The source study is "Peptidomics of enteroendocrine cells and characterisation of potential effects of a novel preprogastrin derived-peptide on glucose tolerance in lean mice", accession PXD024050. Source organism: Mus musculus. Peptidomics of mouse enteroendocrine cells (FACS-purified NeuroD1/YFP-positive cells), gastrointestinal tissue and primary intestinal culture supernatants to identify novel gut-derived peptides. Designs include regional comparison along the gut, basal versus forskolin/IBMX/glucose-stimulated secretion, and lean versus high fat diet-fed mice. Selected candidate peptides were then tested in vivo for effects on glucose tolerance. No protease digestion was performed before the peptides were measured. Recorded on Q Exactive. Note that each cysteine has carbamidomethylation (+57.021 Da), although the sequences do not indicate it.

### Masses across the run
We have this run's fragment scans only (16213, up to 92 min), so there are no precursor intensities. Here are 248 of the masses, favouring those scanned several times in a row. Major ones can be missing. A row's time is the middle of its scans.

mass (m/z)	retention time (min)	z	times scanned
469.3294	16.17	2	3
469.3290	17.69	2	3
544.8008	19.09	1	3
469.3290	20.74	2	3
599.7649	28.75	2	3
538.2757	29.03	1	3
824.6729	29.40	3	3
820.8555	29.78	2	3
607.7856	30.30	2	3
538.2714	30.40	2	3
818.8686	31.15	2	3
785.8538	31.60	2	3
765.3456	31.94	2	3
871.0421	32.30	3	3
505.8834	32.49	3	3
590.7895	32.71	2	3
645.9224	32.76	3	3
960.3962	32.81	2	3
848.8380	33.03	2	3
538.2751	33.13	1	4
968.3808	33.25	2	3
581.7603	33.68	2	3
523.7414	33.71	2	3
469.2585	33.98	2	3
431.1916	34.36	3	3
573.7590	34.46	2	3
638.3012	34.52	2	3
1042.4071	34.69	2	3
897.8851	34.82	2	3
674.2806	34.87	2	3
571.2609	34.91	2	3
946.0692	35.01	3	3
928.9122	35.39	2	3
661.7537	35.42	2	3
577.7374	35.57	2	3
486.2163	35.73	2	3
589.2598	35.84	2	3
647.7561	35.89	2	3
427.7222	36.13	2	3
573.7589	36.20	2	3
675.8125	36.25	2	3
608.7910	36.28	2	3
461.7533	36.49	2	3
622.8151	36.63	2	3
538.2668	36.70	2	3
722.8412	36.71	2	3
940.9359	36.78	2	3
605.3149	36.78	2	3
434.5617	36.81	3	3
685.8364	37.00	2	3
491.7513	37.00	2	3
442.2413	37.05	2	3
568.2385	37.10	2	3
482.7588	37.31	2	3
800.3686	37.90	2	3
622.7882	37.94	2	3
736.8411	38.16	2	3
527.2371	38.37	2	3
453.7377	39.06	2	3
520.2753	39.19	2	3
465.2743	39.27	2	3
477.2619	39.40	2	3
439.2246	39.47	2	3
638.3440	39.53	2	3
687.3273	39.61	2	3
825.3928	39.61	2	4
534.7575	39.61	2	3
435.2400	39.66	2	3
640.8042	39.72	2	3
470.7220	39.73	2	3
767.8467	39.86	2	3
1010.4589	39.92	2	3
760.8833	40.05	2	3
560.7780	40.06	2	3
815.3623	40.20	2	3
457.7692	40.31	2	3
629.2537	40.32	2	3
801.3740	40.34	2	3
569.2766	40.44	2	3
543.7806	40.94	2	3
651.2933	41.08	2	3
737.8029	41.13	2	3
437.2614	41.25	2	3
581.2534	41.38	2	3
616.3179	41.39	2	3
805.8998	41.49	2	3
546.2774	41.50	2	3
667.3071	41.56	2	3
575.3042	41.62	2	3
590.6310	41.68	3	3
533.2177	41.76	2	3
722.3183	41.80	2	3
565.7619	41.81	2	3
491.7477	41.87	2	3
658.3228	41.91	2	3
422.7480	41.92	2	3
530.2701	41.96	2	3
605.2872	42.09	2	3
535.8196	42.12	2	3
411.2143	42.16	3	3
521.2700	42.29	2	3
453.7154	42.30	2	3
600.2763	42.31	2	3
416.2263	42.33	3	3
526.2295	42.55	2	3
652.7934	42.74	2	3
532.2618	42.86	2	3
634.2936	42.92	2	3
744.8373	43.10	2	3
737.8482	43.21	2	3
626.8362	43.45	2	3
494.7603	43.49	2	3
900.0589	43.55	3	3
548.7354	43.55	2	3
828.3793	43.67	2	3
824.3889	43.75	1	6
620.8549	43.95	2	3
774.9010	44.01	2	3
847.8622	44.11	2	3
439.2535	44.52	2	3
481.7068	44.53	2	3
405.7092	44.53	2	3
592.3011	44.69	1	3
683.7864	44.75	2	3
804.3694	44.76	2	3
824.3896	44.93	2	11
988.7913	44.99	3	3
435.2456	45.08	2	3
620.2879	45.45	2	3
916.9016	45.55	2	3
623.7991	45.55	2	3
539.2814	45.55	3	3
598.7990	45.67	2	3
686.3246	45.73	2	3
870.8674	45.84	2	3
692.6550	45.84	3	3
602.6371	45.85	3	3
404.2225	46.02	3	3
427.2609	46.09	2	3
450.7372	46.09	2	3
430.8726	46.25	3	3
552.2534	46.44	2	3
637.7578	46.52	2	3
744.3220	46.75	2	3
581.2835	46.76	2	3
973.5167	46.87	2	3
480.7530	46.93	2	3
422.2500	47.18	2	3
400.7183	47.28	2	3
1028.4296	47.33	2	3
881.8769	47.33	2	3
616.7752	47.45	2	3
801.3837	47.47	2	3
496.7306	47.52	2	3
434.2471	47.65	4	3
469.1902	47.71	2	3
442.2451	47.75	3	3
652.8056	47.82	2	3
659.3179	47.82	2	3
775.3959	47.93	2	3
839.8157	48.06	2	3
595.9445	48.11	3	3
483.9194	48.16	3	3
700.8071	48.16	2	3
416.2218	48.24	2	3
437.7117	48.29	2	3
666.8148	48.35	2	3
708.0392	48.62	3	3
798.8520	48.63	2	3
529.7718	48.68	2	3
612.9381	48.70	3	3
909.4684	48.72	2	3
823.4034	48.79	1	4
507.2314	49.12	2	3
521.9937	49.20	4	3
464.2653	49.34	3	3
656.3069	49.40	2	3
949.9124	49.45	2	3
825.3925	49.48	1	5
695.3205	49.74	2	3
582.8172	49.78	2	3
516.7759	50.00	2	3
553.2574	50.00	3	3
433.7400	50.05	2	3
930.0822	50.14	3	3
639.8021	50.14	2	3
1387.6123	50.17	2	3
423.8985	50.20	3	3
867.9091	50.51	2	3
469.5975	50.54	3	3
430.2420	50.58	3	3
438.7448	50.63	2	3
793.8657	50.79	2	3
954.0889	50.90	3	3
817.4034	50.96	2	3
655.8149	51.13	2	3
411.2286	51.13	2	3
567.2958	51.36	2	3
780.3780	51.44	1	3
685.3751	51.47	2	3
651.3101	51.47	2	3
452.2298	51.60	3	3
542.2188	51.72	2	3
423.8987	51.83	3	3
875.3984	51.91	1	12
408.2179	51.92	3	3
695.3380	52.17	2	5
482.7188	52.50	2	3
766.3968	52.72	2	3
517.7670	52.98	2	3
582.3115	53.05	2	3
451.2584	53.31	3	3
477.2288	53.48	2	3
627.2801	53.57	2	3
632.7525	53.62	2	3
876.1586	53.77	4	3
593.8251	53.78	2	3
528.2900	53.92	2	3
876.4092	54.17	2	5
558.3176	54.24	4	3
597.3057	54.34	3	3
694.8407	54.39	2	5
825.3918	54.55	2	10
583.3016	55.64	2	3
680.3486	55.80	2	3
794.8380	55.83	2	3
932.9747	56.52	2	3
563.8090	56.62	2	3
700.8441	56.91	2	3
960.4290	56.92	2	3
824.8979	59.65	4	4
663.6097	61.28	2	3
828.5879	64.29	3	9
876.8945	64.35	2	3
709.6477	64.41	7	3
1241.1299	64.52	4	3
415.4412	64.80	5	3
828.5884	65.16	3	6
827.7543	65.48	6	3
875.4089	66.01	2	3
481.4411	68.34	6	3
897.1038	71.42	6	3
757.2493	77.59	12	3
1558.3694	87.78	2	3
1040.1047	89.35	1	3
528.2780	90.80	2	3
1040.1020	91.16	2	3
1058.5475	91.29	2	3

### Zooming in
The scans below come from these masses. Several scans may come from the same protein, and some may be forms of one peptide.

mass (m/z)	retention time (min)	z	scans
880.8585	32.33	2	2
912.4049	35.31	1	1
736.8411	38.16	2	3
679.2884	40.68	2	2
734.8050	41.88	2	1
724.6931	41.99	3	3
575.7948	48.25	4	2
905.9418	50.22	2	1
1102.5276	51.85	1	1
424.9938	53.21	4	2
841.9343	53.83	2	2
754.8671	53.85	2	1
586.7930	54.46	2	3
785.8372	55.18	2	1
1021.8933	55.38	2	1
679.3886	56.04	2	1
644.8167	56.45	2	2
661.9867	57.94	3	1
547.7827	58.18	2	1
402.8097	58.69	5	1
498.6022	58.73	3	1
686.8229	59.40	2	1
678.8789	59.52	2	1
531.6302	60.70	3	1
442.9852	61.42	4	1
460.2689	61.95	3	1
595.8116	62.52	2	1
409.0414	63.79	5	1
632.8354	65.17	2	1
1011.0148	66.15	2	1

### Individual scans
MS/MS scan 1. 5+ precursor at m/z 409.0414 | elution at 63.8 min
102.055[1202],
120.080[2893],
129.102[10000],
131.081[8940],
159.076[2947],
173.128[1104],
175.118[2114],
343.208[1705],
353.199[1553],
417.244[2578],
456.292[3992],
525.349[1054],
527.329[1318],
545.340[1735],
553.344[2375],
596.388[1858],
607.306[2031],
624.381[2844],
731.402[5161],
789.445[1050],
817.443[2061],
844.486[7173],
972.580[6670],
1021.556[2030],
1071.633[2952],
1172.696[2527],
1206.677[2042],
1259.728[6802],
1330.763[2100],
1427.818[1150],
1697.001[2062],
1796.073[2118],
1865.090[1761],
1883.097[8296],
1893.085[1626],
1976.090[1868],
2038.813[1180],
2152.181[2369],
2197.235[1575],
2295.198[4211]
Ions assigned: 102.055 (E immonium); 131.081 (a2); 159.076 (b2); 175.118 (y1); 343.208 (internal-SVR); 417.244 (y3); 456.292 (internal-SVRL); 527.329 (y4-H2O); 545.340 (y4); 731.402 (y6); 844.486 (y7); 972.580 (y8); 1172.696 (y10); 1259.728 (y11); 1330.763 (y12); 1427.818 (y13); 1697.001 (y15); 1796.073 (y16); 1865.090 (y17-H2O); 1883.097 (y17)
Potential peptides:
1. SASVRLPASTVKLGEKLER, 99%
From: Ladinin-1 (Lad1, P57016)

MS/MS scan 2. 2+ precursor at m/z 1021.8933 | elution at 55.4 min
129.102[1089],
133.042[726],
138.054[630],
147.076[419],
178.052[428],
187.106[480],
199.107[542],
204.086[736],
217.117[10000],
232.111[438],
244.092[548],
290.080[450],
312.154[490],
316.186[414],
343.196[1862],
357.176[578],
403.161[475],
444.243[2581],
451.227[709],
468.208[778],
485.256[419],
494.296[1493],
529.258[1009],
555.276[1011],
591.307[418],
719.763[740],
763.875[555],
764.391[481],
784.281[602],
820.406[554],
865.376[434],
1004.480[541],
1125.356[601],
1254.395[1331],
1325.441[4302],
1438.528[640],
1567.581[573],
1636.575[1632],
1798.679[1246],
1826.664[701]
Ions assigned: 133.042 (C(cam) immonium); 199.107 (y2-H2O); 217.117 (y2); 290.080 (internal-EC); 316.186 (y3); 403.161 (internal-LEC); 719.763 (b12++); 784.281 (b13++); 1125.356 (b9); 1254.395 (b10); 1325.441 (b11); 1438.528 (b12); 1567.581 (b13); 1798.679 (a15); 1826.664 (b15)
Potential peptides:
1. MRCAGCCNDEALECVPT, 90%
From: Vascular endothelial growth factor A, long form (Vegfa, Q00731)

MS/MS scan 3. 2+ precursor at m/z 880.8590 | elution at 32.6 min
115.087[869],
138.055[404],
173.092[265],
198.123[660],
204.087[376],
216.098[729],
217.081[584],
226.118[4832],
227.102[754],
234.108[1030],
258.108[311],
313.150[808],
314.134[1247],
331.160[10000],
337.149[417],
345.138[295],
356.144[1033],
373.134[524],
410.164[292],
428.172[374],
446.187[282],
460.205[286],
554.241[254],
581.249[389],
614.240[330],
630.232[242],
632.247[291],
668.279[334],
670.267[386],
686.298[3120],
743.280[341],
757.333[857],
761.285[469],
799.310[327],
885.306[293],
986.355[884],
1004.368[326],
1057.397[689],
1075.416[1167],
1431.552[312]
Ions assigned: 173.092 (b2); 198.123 (internal-PQ-CO); 216.098 (y2-H2O); 217.081 (y2-NH3); 226.118 (internal-PQ); 227.102 (internal-PE); 234.108 (y2); 258.108 (internal-AGE); 313.150 (y3-H2O); 314.134 (y3-NH3); 331.160 (y3); 345.138 (internal-ADSA); 356.144 (internal-PEE); 373.134 (internal-GEEG); 428.172 (b5-H2O); 446.187 (b5); 460.205 (y4); 614.240 (b7-H2O); 632.247 (b7); 668.279 (y6-H2O); 686.298 (y6); 743.280 (b8-H2O); 757.333 (y7); 761.285 (b8); 986.355 (b11-H2O); 1004.368 (b11); 1057.397 (b12-H2O); 1075.416 (b12)
Potential peptides:
1. TADSAGEEGGEAPEEPQS, 99%
From: 14-3-3 protein sigma (Sfn, O70456)

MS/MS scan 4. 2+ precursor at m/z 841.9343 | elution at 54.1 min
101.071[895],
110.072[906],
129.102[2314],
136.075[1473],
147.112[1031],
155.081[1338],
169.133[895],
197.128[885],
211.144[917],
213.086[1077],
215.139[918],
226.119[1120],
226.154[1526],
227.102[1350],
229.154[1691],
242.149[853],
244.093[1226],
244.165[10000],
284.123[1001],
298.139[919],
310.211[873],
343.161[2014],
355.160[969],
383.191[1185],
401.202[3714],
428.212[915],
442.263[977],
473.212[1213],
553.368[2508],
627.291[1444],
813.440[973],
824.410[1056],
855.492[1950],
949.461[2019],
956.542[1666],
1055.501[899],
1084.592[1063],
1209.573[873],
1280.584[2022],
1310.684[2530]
Ions assigned: 101.071 (Q immonium); 129.102 (y1-H2O); 147.112 (y1); 226.154 (y2-H2O); 244.165 (y2); 284.123 (internal-GPE); 298.139 (b3-H2O); 310.211 (internal-PLV); 355.160 (b4-H2O); 553.368 (y5); 855.492 (y8); 956.542 (y9); 1084.592 (y10); 1310.684 (y12)
Potential peptides:
1. DSLGPEQTSSQPLVPK, 90%
From: Ladinin-1 (Lad1, P57016)

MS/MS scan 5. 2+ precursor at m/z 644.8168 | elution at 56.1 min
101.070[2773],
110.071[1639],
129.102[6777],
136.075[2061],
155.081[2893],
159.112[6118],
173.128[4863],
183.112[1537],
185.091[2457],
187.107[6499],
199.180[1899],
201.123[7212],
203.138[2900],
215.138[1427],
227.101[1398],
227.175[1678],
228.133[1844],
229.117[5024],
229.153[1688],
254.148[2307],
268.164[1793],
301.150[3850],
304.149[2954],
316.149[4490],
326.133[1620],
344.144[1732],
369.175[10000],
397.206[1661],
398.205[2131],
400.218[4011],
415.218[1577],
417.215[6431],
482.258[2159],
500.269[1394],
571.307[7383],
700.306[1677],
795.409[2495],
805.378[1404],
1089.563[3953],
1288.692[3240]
Ions assigned: 159.112 (a2); 187.107 (b2); 203.138 (y2); 254.148 (internal-PGV); 316.149 (b3); 326.133 (internal-EVD-H2O); 344.144 (internal-EVD); 369.175 (internal-PGVD); 397.206 (b4-H2O); 415.218 (b4); 482.258 (internal-PGVDL); 571.307 (y6); 700.306 (b7-H2O)
Potential peptides:
1. SVEVDSTPGVDLA, 90%
From: Keratin, type I cytoskeletal 19 (Krt19, P19001) (or a close relative)

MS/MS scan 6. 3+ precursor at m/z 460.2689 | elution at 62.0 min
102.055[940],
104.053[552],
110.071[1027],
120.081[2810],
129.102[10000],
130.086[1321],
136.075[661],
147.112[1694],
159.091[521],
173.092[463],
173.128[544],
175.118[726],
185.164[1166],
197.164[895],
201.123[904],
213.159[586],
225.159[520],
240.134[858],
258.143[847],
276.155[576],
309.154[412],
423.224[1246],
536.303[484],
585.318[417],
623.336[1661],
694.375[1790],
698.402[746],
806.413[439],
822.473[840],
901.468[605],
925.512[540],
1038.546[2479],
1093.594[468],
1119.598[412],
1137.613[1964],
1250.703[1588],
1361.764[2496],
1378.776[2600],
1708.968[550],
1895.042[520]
Ions assigned: 102.055 (E immonium); 120.081 (F immonium); 129.102 (y1-H2O); 130.086 (y1-NH3); 147.112 (y1); 173.128 (internal-SI-CO); 185.164 (internal-LV-CO); 201.123 (internal-SI); 213.159 (internal-LV); 225.159 (b2-NH3); 258.143 (y2-H2O); 276.155 (y2); 423.224 (y3); 536.303 (y4); 623.336 (y5); 694.375 (y6); 822.473 (y7); 1038.546 (y9); 1119.598 (y10-H2O); 1137.613 (y10); 1250.703 (y11)
Potential peptides:
1. KLVSEKASIFEK, 99%
From: Ladinin-1 (Lad1, P57016)

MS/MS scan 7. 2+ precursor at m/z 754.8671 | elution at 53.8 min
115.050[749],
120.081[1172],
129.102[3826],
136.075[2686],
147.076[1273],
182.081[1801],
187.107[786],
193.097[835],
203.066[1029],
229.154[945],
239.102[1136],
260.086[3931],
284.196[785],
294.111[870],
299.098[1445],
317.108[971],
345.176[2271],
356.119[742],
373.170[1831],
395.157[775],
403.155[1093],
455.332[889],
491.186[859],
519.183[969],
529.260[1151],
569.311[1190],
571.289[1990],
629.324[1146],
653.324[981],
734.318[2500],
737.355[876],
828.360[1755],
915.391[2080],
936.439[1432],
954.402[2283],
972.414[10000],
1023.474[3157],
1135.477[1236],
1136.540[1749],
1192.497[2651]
Ions assigned: 147.076 (y1); 203.066 (b2); 260.086 (b3); 284.196 (internal-GLL); 294.111 (y2); 345.176 (a4); 373.170 (b4); 395.157 (y3); 936.439 (y8); 1023.474 (y9)
Potential peptides:
1. SDGLLSGNEKITM(ox)Q, 99%
From: Keratin, type I cytoskeletal 19 (Krt19, P19001) (or a close relative)
Likely co-fragmented peptide: GGSDGYGSGRGFGDGY (2+, m/z 754.81): 115.050 (b2); 182.081 (y1); 239.102 (y2); 317.108 (b4); 828.360 (y8); 915.391 (y9); 972.414 (y10); 1135.477 (y11); 1192.497 (y12)

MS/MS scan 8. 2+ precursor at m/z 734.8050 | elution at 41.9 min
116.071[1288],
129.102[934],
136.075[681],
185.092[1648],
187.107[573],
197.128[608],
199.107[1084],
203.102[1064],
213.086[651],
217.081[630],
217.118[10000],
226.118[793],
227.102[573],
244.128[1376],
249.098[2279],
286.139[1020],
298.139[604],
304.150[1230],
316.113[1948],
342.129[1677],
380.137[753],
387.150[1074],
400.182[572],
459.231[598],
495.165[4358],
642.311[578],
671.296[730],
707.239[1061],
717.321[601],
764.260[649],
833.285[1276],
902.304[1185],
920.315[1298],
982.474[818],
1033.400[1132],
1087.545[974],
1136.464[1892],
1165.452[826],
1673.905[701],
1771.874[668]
Ions assigned: 185.092 (internal-SP); 199.107 (y2-H2O); 213.086 (internal-DP); 217.118 (y2); 249.098 (b2); 286.139 (y3-H2O); 304.150 (y3); 380.137 (b3); 400.182 (y4-H2O); 495.165 (b4); 707.239 (b6); 764.260 (b7); 833.285 (b8-H2O); 920.315 (b9-H2O); 1033.400 (b10-H2O); 1165.452 (b11)
Potential peptides:
1. (pyro)-QHMDPDGSSINSPT, 99%
From: Ribonuclease pancreatic (Rnase1, P00683)

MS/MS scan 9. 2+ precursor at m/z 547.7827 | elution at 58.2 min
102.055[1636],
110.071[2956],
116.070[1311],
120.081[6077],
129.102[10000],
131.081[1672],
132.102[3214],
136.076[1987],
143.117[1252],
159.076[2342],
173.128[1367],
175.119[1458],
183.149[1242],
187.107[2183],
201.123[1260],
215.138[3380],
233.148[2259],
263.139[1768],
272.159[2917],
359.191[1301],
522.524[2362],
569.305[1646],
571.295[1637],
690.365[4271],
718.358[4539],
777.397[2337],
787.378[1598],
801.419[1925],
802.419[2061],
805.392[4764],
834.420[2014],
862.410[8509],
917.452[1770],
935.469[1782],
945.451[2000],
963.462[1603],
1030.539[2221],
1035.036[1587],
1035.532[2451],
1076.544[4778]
Ions assigned: 120.081 (F immonium); 131.081 (internal-GT-CO); 132.102 (y1); 159.076 (internal-GT); 215.138 (y2-H2O); 233.148 (y2); 272.159 (y3-H2O); 359.191 (y4-H2O); 571.295 (b7); 690.365 (a8); 718.358 (b8); 777.397 (a9); 787.378 (b9-H2O); 805.392 (b9); 834.420 (a10); 862.410 (b10); 935.469 (a11); 945.451 (b11-H2O); 963.462 (b11)
Potential peptides:
1. GGVRGGSFSGTL, 90%
From: Keratin, type I cytoskeletal 19 (Krt19, P19001) (or a close relative)

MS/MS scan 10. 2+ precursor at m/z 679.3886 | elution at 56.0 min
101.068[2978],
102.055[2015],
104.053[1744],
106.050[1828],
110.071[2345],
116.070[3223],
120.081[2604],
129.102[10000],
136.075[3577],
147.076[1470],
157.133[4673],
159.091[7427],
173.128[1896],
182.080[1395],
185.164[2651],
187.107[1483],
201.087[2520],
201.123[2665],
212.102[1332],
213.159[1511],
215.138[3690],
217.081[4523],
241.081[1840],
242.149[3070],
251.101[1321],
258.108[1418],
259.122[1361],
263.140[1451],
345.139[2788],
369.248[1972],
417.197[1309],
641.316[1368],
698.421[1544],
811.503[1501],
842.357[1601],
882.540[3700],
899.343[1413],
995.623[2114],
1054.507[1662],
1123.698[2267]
Ions assigned: 102.055 (E immonium); 106.050 (y1); 157.133 (a2); 217.081 (y2-H2O); 345.139 (y3-H2O); 882.540 (b8); 995.623 (b9); 1123.698 (b10)
Potential peptides:
1. AIKKQAEILQES, 85%
2. something else, 15%
From: Tubulin-specific chaperone A (Tbca, P48428)

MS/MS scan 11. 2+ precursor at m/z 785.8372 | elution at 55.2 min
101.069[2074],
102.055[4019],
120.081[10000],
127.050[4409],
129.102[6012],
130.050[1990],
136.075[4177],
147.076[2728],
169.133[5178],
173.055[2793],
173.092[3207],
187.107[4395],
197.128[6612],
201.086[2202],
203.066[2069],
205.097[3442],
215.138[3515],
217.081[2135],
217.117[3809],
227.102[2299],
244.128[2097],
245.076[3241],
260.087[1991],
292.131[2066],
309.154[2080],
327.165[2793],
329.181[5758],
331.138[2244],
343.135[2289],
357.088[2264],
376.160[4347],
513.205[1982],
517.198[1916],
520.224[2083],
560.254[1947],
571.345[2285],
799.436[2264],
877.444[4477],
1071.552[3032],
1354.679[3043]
Ions assigned: 120.081 (F immonium); 203.066 (y2-NH3); 205.097 (b2); 260.087 (y3-NH3); 376.160 (b4); 513.205 (b6-NH3); 520.224 (y6-H2O)
Potential peptides:
1. FGGNPGGFGNQGGFGNS, 60%
2. something else, 40%
From: TAR DNA-binding protein 43 (Tardbp, Q921F2), if the peptide is right

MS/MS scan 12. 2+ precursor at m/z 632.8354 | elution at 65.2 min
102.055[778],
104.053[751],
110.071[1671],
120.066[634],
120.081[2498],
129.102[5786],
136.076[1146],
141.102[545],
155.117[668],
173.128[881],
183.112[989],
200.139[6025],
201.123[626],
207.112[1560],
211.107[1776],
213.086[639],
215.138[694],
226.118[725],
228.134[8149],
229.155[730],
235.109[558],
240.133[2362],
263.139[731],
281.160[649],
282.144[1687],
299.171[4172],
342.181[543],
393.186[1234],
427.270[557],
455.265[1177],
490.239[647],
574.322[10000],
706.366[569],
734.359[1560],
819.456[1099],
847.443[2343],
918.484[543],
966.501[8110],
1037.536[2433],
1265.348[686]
Ions assigned: 102.055 (y1-H2O); 110.071 (H immonium); 120.066 (y1); 120.081 (F immonium); 200.139 (a2); 211.107 (b2-NH3); 215.138 (y2-H2O); 226.118 (internal-APG); 228.134 (b2); 281.160 (b3-H2O); 282.144 (b3-NH3); 299.171 (b3); 342.181 (internal-PPF); 393.186 (internal-PGTH); 455.265 (internal-PPFI); 490.239 (internal-PGTHP); 574.322 (y5); 966.501 (y9); 1037.536 (y10)
Potential peptides:
1. NLAPGTHPPFIT, 45%
2. NLAPGTHPPFLT, 45%
The sequence fits with Ile and with Leu.
From: Chloride intracellular channel protein 4 (Clic4, Q9QYB1) (or a close relative)

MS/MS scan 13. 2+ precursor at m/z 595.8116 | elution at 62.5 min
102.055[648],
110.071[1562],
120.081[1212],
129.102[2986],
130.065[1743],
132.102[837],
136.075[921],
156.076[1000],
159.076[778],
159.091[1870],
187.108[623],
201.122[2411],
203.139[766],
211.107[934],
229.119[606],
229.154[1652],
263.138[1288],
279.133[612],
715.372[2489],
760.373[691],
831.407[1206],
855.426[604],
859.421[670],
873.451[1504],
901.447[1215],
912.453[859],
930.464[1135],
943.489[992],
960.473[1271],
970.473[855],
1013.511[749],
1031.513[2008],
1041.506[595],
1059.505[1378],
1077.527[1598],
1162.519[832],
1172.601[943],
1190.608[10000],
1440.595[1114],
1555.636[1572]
Ions assigned: 102.055 (a1); 132.102 (y1); 159.091 (W immonium); 201.122 (a2); 203.139 (y2); 211.107 (b2-H2O); 229.119 (b2); 715.372 (b6); 873.451 (a7); 901.447 (b7); 970.473 (b8-H2O); 1041.506 (b9-H2O); 1059.505 (b9); 1190.608 (prec)
Potential peptides:
1. (ac)-SVSRKDWSAL, 99%
From: Ladinin-1 (Lad1, P57016)

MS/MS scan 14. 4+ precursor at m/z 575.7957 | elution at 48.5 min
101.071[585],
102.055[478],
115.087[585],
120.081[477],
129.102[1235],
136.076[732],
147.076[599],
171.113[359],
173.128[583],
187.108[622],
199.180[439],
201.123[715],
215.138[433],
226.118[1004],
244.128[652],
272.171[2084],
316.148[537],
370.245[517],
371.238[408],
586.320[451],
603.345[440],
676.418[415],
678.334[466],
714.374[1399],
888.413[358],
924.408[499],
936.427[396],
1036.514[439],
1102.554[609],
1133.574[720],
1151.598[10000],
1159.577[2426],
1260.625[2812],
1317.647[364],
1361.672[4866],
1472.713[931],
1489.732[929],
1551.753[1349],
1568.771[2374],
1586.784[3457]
Ions assigned: 101.071 (Q immonium); 102.055 (E immonium); 171.113 (internal-AV); 187.108 (internal-VS); 226.118 (internal-QP); 272.171 (y2); 316.148 (internal-VSE); 370.245 (b4); 586.320 (b6); 714.374 (b7); 1102.554 (y10); 1159.577 (y11); 1260.625 (y12); 1361.672 (y13); 1472.713 (y14-NH3); 1489.732 (y14); 1568.771 (y15-H2O); 1586.784 (y15)
Potential peptides:
1. KAAVSEQPQTTGGSQATTREPR, 90%
From: Ladinin-1 (Lad1, P57016)

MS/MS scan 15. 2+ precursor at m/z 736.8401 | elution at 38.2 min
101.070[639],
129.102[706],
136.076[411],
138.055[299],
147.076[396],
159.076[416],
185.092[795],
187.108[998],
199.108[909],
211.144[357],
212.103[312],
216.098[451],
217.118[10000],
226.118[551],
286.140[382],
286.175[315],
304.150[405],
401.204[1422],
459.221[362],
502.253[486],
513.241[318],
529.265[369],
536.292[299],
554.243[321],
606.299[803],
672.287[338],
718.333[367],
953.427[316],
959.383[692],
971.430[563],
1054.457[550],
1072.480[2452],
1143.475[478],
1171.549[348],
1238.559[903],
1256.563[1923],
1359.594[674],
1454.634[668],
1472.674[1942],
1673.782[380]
Ions assigned: 185.092 (internal-PS); 199.108 (y2-H2O); 211.144 (b2); 217.118 (y2); 286.140 (y3-H2O); 304.150 (y3); 401.204 (y4); 502.253 (y5); 672.287 (internal-PSKDED); 953.427 (b9-H2O); 971.430 (b9); 1072.480 (b10); 1238.559 (b12-H2O); 1256.563 (b12); 1359.594 (y13); 1472.674 (prec)
Potential peptides:
1. IPSKDEDADTPSPT, 90%
From: Ladinin-1 (Lad1, P57016)

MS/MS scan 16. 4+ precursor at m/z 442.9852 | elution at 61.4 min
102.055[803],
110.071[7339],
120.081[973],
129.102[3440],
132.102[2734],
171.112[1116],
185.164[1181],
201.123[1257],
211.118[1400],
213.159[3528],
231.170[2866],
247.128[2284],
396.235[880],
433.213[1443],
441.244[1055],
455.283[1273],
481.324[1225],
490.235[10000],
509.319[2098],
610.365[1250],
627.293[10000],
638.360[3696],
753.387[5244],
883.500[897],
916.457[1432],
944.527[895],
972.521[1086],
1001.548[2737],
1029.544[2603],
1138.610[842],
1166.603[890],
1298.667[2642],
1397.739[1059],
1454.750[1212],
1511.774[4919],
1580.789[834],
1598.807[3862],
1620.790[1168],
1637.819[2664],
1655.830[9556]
Ions assigned: 110.071 (H immonium); 120.081 (F immonium); 171.112 (b2); 201.123 (internal-SI); 433.213 (y5); 490.235 (y6); 627.293 (y7); 1001.548 (a11); 1029.544 (b11); 1298.667 (y13); 1397.739 (y14); 1454.750 (y15); 1511.774 (y16); 1580.789 (y17-H2O); 1598.807 (y17); 1637.819 (y18-H2O); 1655.830 (y18)
Potential peptides:
1. IGSGGVFRAPSIHGGSGGR, 99%
From: Keratin, type I cytoskeletal 19 (Krt19, P19001) (or a close relative)

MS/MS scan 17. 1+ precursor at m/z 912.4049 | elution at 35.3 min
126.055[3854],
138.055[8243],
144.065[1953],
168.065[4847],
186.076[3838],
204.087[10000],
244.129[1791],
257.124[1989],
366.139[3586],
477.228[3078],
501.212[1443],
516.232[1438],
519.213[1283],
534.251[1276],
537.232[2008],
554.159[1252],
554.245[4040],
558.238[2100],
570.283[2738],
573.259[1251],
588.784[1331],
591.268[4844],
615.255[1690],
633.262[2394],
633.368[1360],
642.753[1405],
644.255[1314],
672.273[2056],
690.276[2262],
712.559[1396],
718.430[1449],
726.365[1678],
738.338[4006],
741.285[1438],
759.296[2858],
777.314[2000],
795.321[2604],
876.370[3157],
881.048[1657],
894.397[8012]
Ions assigned: 244.129 (y3-H2O); 477.228 (y6); 516.232 (y7-H2O); 519.213 (b6-H2O); 534.251 (y7); 537.232 (b6); 573.259 (y8-H2O); 591.268 (y8); 633.262 (b8-H2O); 690.276 (b9-H2O); 738.338 (y9); 777.314 (b10-H2O); 795.321 (b10); 894.397 (prec-H2O)
Potential peptides:
1. SSFGGTGGGSV, 98%
From: Keratin, type I cytoskeletal 19 (Krt19, P19001) (or a close relative)

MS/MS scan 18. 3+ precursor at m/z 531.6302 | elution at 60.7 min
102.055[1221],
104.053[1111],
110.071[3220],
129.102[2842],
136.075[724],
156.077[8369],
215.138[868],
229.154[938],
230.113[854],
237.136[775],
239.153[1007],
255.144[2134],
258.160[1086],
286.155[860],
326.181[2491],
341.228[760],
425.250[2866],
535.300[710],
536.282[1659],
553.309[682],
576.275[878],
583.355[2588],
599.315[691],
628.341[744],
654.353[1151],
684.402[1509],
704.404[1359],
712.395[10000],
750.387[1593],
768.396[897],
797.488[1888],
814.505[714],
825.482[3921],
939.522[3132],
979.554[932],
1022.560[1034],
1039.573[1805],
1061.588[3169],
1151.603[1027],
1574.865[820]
Ions assigned: 102.055 (E immonium); 110.071 (H immonium); 156.077 (y1); 230.113 (internal-TQ); 237.136 (y2-H2O); 255.144 (y2); 326.181 (y3); 341.228 (b3); 425.250 (y4); 536.282 (y5-NH3); 553.309 (y5); 583.355 (b5); 654.353 (y6); 684.402 (a6); 712.395 (b6); 750.387 (y7-H2O); 768.396 (y7); 797.488 (a7); 825.482 (b7); 939.522 (b8); 1022.560 (b9-H2O); 1151.603 (b10-NH3)
Potential peptides:
1. LARIEELNTQVAVH, 99%
From: Keratin, type I cytoskeletal 19 (Krt19, P19001) (or a close relative)

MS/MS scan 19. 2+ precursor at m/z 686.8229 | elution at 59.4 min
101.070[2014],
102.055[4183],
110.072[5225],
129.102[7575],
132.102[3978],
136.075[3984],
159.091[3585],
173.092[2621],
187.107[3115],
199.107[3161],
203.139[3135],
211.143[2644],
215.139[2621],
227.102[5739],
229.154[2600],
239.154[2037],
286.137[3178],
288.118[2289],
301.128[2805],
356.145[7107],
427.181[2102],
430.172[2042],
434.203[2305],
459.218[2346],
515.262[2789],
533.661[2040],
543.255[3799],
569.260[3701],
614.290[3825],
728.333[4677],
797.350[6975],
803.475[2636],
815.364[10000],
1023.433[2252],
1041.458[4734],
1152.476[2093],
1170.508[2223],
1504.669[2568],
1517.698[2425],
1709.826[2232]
Ions assigned: 102.055 (E immonium); 110.072 (H immonium); 132.102 (y1); 136.075 (Y immonium); 199.107 (internal-PE-CO); 203.139 (y2); 227.102 (internal-PE); 301.128 (b2); 356.145 (internal-PEE); 427.181 (internal-PEEA); 430.172 (b3); 515.262 (a4); 543.255 (b4); 614.290 (b5); 728.333 (b6); 797.350 (b7-H2O); 815.364 (b7); 1041.458 (b9); 1152.476 (b10-H2O); 1170.508 (b10)
Potential peptides:
1. HYEIANSPEEAI, 99%
From: 14-3-3 protein sigma (Sfn, O70456)

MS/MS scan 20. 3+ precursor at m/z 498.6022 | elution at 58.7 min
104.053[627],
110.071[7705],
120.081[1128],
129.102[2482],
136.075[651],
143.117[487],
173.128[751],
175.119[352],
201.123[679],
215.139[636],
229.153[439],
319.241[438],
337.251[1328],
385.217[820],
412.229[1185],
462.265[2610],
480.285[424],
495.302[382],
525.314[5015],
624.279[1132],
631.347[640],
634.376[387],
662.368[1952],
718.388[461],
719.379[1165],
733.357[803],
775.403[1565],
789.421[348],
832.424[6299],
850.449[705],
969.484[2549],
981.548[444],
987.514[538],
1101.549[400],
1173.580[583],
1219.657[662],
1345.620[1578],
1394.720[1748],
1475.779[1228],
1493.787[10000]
Ions assigned: 110.071 (H immonium); 173.128 (internal-SI-CO); 201.123 (internal-SI); 412.229 (b4); 525.314 (b5); 631.347 (y7); 634.376 (a6); 662.368 (b6); 718.388 (y8); 775.403 (y9); 832.424 (y10); 969.484 (y11); 1173.580 (b13-NH3); 1493.787 (prec)
Potential peptides:
1. RAPSIHGGSGGRGVSV, 90%
From: Keratin, type I cytoskeletal 19 (Krt19, P19001) (or a close relative)

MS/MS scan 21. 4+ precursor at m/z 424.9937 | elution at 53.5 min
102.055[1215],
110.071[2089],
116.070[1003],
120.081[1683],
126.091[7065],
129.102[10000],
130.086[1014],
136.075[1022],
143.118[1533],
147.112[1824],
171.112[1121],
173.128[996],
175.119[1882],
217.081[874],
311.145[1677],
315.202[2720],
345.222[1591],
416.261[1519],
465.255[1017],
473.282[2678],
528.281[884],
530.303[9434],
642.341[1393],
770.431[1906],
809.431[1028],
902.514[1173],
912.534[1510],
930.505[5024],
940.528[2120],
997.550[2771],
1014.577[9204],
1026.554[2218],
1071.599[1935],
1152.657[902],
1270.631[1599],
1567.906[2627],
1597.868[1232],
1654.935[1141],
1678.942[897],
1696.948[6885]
Ions assigned: 102.055 (E immonium); 129.102 (y1-H2O); 130.086 (y1-NH3); 147.112 (y1); 315.202 (y3); 642.341 (b6); 1152.657 (y11); 1597.868 (y15); 1696.948 (prec)
Potential peptides:
1. VSEKTPVSEKTPVPAK, 90%
From: Ladinin-1 (Lad1, P57016)

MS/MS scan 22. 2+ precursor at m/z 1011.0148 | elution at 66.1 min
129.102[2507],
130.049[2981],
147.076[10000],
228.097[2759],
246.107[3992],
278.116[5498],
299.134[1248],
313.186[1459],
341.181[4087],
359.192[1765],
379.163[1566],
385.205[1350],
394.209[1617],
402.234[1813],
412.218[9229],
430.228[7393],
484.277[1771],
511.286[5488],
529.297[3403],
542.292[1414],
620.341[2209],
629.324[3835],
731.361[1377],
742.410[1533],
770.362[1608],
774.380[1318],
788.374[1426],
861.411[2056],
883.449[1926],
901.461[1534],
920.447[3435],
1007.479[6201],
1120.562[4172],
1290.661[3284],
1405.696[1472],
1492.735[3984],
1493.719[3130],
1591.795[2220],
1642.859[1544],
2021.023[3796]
Ions assigned: 130.049 (y1-NH3); 147.076 (y1); 228.097 (b3-H2O); 246.107 (b3); 278.116 (y2); 341.181 (b4-H2O); 359.192 (b4); 379.163 (y3); 402.234 (a5); 412.218 (b5-H2O); 430.228 (b5); 511.286 (b6-H2O); 529.297 (b6); 620.341 (y5); 731.361 (b8); 770.362 (b9-H2O); 788.374 (b9); 883.449 (b10-H2O); 901.461 (b10); 920.447 (y8); 1007.479 (y9); 1120.562 (y10); 1290.661 (y12); 1405.696 (y13); 1492.735 (y14); 1591.795 (y15); 1642.859 (b17); 2021.023 (prec)
Potential peptides:
1. SGTLAVSDGLLSGNEKITMQ, 99%
From: Keratin, type I cytoskeletal 19 (Krt19, P19001) (or a close relative)

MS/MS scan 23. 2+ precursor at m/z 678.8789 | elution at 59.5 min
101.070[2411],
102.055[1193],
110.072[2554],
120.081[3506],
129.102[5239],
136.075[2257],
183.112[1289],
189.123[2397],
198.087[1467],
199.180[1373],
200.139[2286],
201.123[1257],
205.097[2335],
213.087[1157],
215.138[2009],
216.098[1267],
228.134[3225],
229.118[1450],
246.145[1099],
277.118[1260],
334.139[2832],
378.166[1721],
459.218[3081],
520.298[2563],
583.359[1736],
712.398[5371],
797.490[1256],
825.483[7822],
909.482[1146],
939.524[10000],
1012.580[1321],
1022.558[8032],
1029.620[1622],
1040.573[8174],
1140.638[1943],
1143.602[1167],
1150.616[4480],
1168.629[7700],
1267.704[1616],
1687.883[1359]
Compared with scan 18, the neutral mass is about 236.13 Da lighter. Shared peaks include that scan's b5, b6, b7 and b8. Moved by the same mass: that scan's y4 to 189.123 (y2 here).
Ions assigned: 101.070 (Q immonium); 102.055 (E immonium); 189.123 (y2); 198.087 (internal-NT-H2O); 200.139 (internal-LN-CO); 216.098 (internal-NT); 228.134 (internal-LN); 583.359 (b5); 712.398 (b6); 797.490 (a7); 825.483 (b7); 939.524 (b8); 1012.580 (a9); 1022.558 (b9-H2O); 1040.573 (b9); 1140.638 (a10); 1150.616 (b10-H2O); 1168.629 (b10); 1267.704 (b11)
Potential peptides:
1. LARIEELNTQVA, 99%
From: Keratin, type I cytoskeletal 19 (Krt19, P19001) (or a close relative)

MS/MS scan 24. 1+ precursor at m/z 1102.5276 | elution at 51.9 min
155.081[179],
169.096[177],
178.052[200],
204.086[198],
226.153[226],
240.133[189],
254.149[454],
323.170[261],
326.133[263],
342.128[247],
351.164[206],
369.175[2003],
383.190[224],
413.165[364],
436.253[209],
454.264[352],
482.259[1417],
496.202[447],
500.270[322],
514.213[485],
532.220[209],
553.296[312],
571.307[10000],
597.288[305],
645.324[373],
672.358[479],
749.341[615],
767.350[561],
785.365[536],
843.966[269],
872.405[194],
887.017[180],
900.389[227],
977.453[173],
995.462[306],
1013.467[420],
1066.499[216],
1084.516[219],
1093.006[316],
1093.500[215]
Ions assigned: 155.081 (internal-PG); 254.149 (internal-PGV); 369.175 (internal-PGVD); 482.259 (internal-PGVDL); 514.213 (b5-H2O); 532.220 (b5); 553.296 (y6-H2O); 571.307 (y6); 672.358 (y7); 767.350 (b8-H2O); 785.365 (b8); 900.389 (b9); 995.462 (b10-H2O); 1013.467 (b10); 1084.516 (prec-H2O)
Potential peptides:
1. EVDSTPGVDLA, 98%
From: Keratin, type I cytoskeletal 19 (Krt19, P19001) (or a close relative)

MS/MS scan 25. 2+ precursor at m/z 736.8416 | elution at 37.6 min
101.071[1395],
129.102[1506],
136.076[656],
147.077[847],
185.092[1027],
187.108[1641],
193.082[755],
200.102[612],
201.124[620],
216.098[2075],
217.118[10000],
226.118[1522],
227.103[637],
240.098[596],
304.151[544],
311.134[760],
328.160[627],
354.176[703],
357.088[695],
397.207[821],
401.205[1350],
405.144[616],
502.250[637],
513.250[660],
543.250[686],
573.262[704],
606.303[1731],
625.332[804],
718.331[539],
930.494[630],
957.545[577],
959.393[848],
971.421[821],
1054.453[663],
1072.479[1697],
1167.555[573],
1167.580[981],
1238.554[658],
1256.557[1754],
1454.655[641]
The same precursor as scan 15. The peaks in common include that scan's b9, b10, b12, y2, y3, y4 and y5.
Ions assigned: 217.118 (y2); 304.151 (y3); 401.205 (y4); 502.250 (y5); 971.421 (b9); 1054.453 (b10-H2O); 1072.479 (b10); 1238.554 (b12-H2O); 1256.557 (b12)
Potential peptides:
1. IPSKDEDADTPSPT, 90%
From: Ladinin-1 (Lad1, P57016)

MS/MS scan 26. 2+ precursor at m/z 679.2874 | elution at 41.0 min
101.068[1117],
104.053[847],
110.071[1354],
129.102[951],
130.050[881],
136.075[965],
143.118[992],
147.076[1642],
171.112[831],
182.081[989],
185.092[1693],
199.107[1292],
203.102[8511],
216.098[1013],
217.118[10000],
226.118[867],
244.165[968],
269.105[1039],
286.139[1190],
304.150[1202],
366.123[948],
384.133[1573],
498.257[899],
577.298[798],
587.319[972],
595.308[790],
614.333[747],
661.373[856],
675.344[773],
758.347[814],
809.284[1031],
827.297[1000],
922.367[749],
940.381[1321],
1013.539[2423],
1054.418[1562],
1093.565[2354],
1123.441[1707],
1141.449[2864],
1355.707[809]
Relative to scan 8, this peptide measures about 111.04 Da lighter. Recurring here: scan 8's y2 and y3. Moved by the same mass: scan 8's b3 to 269.105 (b2 here), b4 to 384.133 (b3 here), b11 to 1054.418 (b10 here).
Ions assigned: 104.053 (M immonium); 110.071 (H immonium); 185.092 (internal-SP); 199.107 (y2-H2O); 217.118 (y2); 269.105 (b2); 286.139 (y3-H2O); 304.150 (y3); 366.123 (b3-H2O); 384.133 (b3); 809.284 (b8-H2O); 827.297 (b8); 922.367 (b9-H2O); 940.381 (b9); 1054.418 (b10); 1123.441 (b11-H2O); 1141.449 (b11)
Potential peptides:
1. HMDPDGSSINSPT, 99%
From: Ribonuclease pancreatic (Rnase1, P00683)

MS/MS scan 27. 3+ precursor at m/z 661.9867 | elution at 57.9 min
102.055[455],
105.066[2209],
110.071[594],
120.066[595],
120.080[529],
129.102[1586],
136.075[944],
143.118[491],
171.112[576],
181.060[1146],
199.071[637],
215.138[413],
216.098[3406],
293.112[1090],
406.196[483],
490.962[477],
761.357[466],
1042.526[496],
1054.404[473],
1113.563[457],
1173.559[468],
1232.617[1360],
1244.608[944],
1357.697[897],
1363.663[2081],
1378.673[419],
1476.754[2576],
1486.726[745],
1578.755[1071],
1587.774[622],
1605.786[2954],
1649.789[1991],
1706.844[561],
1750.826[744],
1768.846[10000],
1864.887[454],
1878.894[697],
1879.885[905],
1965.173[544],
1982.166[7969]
Ions assigned: 102.055 (y1-H2O); 120.066 (y1); 136.075 (Y immonium); 199.071 (b2-NH3); 216.098 (b2); 293.112 (internal-YE); 406.196 (internal-YEI); 1232.617 (y11); 1363.663 (y12); 1476.754 (y13); 1587.774 (y14-H2O); 1605.786 (y14); 1750.826 (y15-H2O); 1768.846 (y15); 1864.887 (b16); 1878.894 (y16-H2O); 1879.885 (y16-NH3)
Potential peptides:
1. SQYEIMAEKNRKDAEAT, 90%
From: Keratin, type I cytoskeletal 19 (Krt19, P19001) (or a close relative)

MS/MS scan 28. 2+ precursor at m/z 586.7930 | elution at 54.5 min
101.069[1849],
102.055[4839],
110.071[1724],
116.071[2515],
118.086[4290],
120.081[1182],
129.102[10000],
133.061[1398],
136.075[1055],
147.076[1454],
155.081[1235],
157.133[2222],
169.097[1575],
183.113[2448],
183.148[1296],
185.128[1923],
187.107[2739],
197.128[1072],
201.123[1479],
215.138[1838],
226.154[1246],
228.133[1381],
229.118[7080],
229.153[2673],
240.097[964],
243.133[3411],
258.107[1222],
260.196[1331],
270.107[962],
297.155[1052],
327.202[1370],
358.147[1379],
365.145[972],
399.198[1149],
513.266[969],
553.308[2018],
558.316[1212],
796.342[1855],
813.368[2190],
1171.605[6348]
Ions assigned: 102.055 (E immonium); 118.086 (y1); 157.133 (a2); 185.128 (b2); 229.118 (y2-H2O); 513.266 (b5); 796.342 (b8-NH3); 813.368 (b8)
Potential peptides:
1. ALEQANGELEV, 90%
From: Keratin, type I cytoskeletal 19 (Krt19, P19001) (or a close relative)

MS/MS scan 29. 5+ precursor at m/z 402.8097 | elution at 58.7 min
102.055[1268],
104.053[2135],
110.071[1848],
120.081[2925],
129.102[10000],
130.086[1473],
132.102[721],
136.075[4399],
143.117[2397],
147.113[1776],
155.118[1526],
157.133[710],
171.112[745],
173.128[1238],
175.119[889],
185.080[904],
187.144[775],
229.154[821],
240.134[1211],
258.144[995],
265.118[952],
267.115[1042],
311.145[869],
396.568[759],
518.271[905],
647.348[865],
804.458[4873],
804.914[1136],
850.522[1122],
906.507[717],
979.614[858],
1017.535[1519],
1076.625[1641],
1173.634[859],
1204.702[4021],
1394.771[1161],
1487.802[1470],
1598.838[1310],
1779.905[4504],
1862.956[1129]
Ions assigned: 102.055 (E immonium); 104.053 (M immonium); 129.102 (y1-H2O); 130.086 (y1-NH3); 136.075 (Y immonium); 147.113 (y1); 258.144 (y2-H2O); 1487.802 (y12); 1598.838 (y13-H2O); 1779.905 (y14)
Potential peptides:
1. VMYEKEAKQQEEKIEK, 60%
2. something else, 40%
From: Tubulin-specific chaperone A (Tbca, P48428), if the peptide is right

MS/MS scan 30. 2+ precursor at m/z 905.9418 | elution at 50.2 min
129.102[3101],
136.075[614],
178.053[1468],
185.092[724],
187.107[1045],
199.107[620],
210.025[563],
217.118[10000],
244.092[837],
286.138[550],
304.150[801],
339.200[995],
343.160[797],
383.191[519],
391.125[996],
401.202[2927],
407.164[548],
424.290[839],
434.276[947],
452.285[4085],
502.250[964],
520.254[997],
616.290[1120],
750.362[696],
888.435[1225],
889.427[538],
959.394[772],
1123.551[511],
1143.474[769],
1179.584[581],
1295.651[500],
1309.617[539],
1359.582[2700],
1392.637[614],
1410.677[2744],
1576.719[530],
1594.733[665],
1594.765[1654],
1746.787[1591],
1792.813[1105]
Against scan 25, this peptide measures about 338.20 Da heavier. Shared peaks include that scan's y2, y3, y4 and y5. Shifted by that mass: scan 25's b9 to 1309.617 (b12 here), b10 to 1410.677 (b13 here), b12 to 1594.765 (b15 here).
Ions assigned: 185.092 (internal-PS); 199.107 (y2-H2O); 217.118 (y2); 286.138 (y3-H2O); 304.150 (y3); 339.200 (b3); 383.191 (y4-H2O); 401.202 (y4); 424.290 (a4); 434.276 (b4-H2O); 452.285 (b4); 502.250 (y5); 1123.551 (b10); 1309.617 (b12); 1359.582 (y13); 1392.637 (b13-H2O); 1410.677 (b13); 1576.719 (b15-H2O); 1594.765 (b15)
Potential peptides:
1. (pyro)-QVKIPSKDEDADTPSPT, 90%
From: Ladinin-1 (Lad1, P57016)

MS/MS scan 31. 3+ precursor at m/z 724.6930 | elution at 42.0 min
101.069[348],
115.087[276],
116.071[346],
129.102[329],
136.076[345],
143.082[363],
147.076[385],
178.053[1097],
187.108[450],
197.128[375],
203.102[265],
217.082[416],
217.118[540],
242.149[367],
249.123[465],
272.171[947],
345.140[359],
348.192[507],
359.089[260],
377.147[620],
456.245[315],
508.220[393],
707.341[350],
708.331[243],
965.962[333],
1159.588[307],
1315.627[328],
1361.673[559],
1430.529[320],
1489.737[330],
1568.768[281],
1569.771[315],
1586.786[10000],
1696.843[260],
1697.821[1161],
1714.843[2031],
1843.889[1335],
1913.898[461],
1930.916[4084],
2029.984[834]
Compared with scan 14, this peptide measures about 128.10 Da lighter. Shared peaks include that scan's y2, y11, y13, y14 and y15. Shifted by that mass: that scan's b4 to 242.149 (b3 here).
Ions assigned: 101.069 (Q immonium); 115.087 (a2); 143.082 (b2); 187.108 (internal-VS); 203.102 (internal-TT); 217.082 (internal-SE); 242.149 (b3); 272.171 (y2); 345.140 (internal-SEQ); 965.962 (y18++); 1159.588 (y11); 1361.673 (y13); 1489.737 (y14); 1568.768 (y15-H2O); 1569.771 (y15-NH3); 1586.786 (y15); 1696.843 (y16-H2O); 1697.821 (y16-NH3); 1714.843 (y16); 1843.889 (y17); 1913.898 (y18-NH3); 1930.916 (y18); 2029.984 (y19)
Potential peptides:
1. AAVSEQPQTTGGSQATTREPR, 90%
From: Ladinin-1 (Lad1, P57016)

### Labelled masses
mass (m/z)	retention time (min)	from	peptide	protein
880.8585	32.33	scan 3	TADSAGEEGGEAPEEPQS	Sfn
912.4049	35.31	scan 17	SSFGGTGGGSV	Krt19 (or a close relative)
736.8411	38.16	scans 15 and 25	IPSKDEDADTPSPT	Lad1
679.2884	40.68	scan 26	HMDPDGSSINSPT	Rnase1
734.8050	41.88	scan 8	(pyro)-QHMDPDGSSINSPT	Rnase1
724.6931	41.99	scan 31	AAVSEQPQTTGGSQATTREPR	Lad1
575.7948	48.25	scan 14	KAAVSEQPQTTGGSQATTREPR	Lad1
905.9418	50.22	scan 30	(pyro)-QVKIPSKDEDADTPSPT	Lad1
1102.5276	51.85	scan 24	EVDSTPGVDLA	Krt19 (or a close relative)
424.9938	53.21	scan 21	VSEKTPVSEKTPVPAK	Lad1
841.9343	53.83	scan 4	DSLGPEQTSSQPLVPK	Lad1
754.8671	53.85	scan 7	SDGLLSGNEKITM(ox)Q	Krt19 (or a close relative)
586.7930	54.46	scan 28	ALEQANGELEV	Krt19 (or a close relative)
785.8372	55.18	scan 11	FGGNPGGFGNQGGFGNS (uncertain)	Tardbp, if the peptide is right
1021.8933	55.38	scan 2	MRCAGCCNDEALECVPT	Vegfa
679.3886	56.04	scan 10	AIKKQAEILQES	Tbca
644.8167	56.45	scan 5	SVEVDSTPGVDLA	Krt19 (or a close relative)
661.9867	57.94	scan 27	SQYEIMAEKNRKDAEAT	Krt19 (or a close relative)
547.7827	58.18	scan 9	GGVRGGSFSGTL	Krt19 (or a close relative)
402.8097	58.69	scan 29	VMYEKEAKQQEEKIEK (uncertain)	Tbca, if the peptide is right
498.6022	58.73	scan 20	RAPSIHGGSGGRGVSV	Krt19 (or a close relative)
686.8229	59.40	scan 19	HYEIANSPEEAI	Sfn
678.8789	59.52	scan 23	LARIEELNTQVA	Krt19 (or a close relative)
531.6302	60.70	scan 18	LARIEELNTQVAVH	Krt19 (or a close relative)
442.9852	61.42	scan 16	IGSGGVFRAPSIHGGSGGR	Krt19 (or a close relative)
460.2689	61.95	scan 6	KLVSEKASIFEK	Lad1
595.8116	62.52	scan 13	(ac)-SVSRKDWSAL	Lad1
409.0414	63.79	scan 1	SASVRLPASTVKLGEKLER	Lad1
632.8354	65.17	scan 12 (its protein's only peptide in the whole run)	NLAPGTHPPFIT (I or L uncertain)	Clic4 (or a close relative) (rests on one peptide)
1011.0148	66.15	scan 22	SGTLAVSDGLLSGNEKITMQ	Krt19 (or a close relative)

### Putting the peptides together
- Scans 1, 4, 6, 13, 14, 15, 21, 25, 30 and 31: 9 peptides of Ladinin-1 (Lad1, P57016). These scans cover residues 2-11, 118-133, 183-198, 276-287, 299-320, 353-369 and 403-421 of its 528 residues.
- Scans 3 and 19: 2 peptides of 14-3-3 protein sigma (Sfn, O70456). These scans cover residues 180-191 and 231-248 of its 248 residues.
- Scans 5, 7, 9, 16, 17, 18, 20, 22, 23, 24, 27 and 28: 12 peptides of Keratin, type I cytoskeletal 19 (Krt19, P19001). These scans cover residues 13-23, 25-47, 61-88, 103-113, 237-249, 257-273 and 275-288 of its 403 residues.
- Scans 8 and 26: 2 peptides of Ribonuclease pancreatic (Rnase1, P00683). These scans cover residues 36-49 of its 149 residues.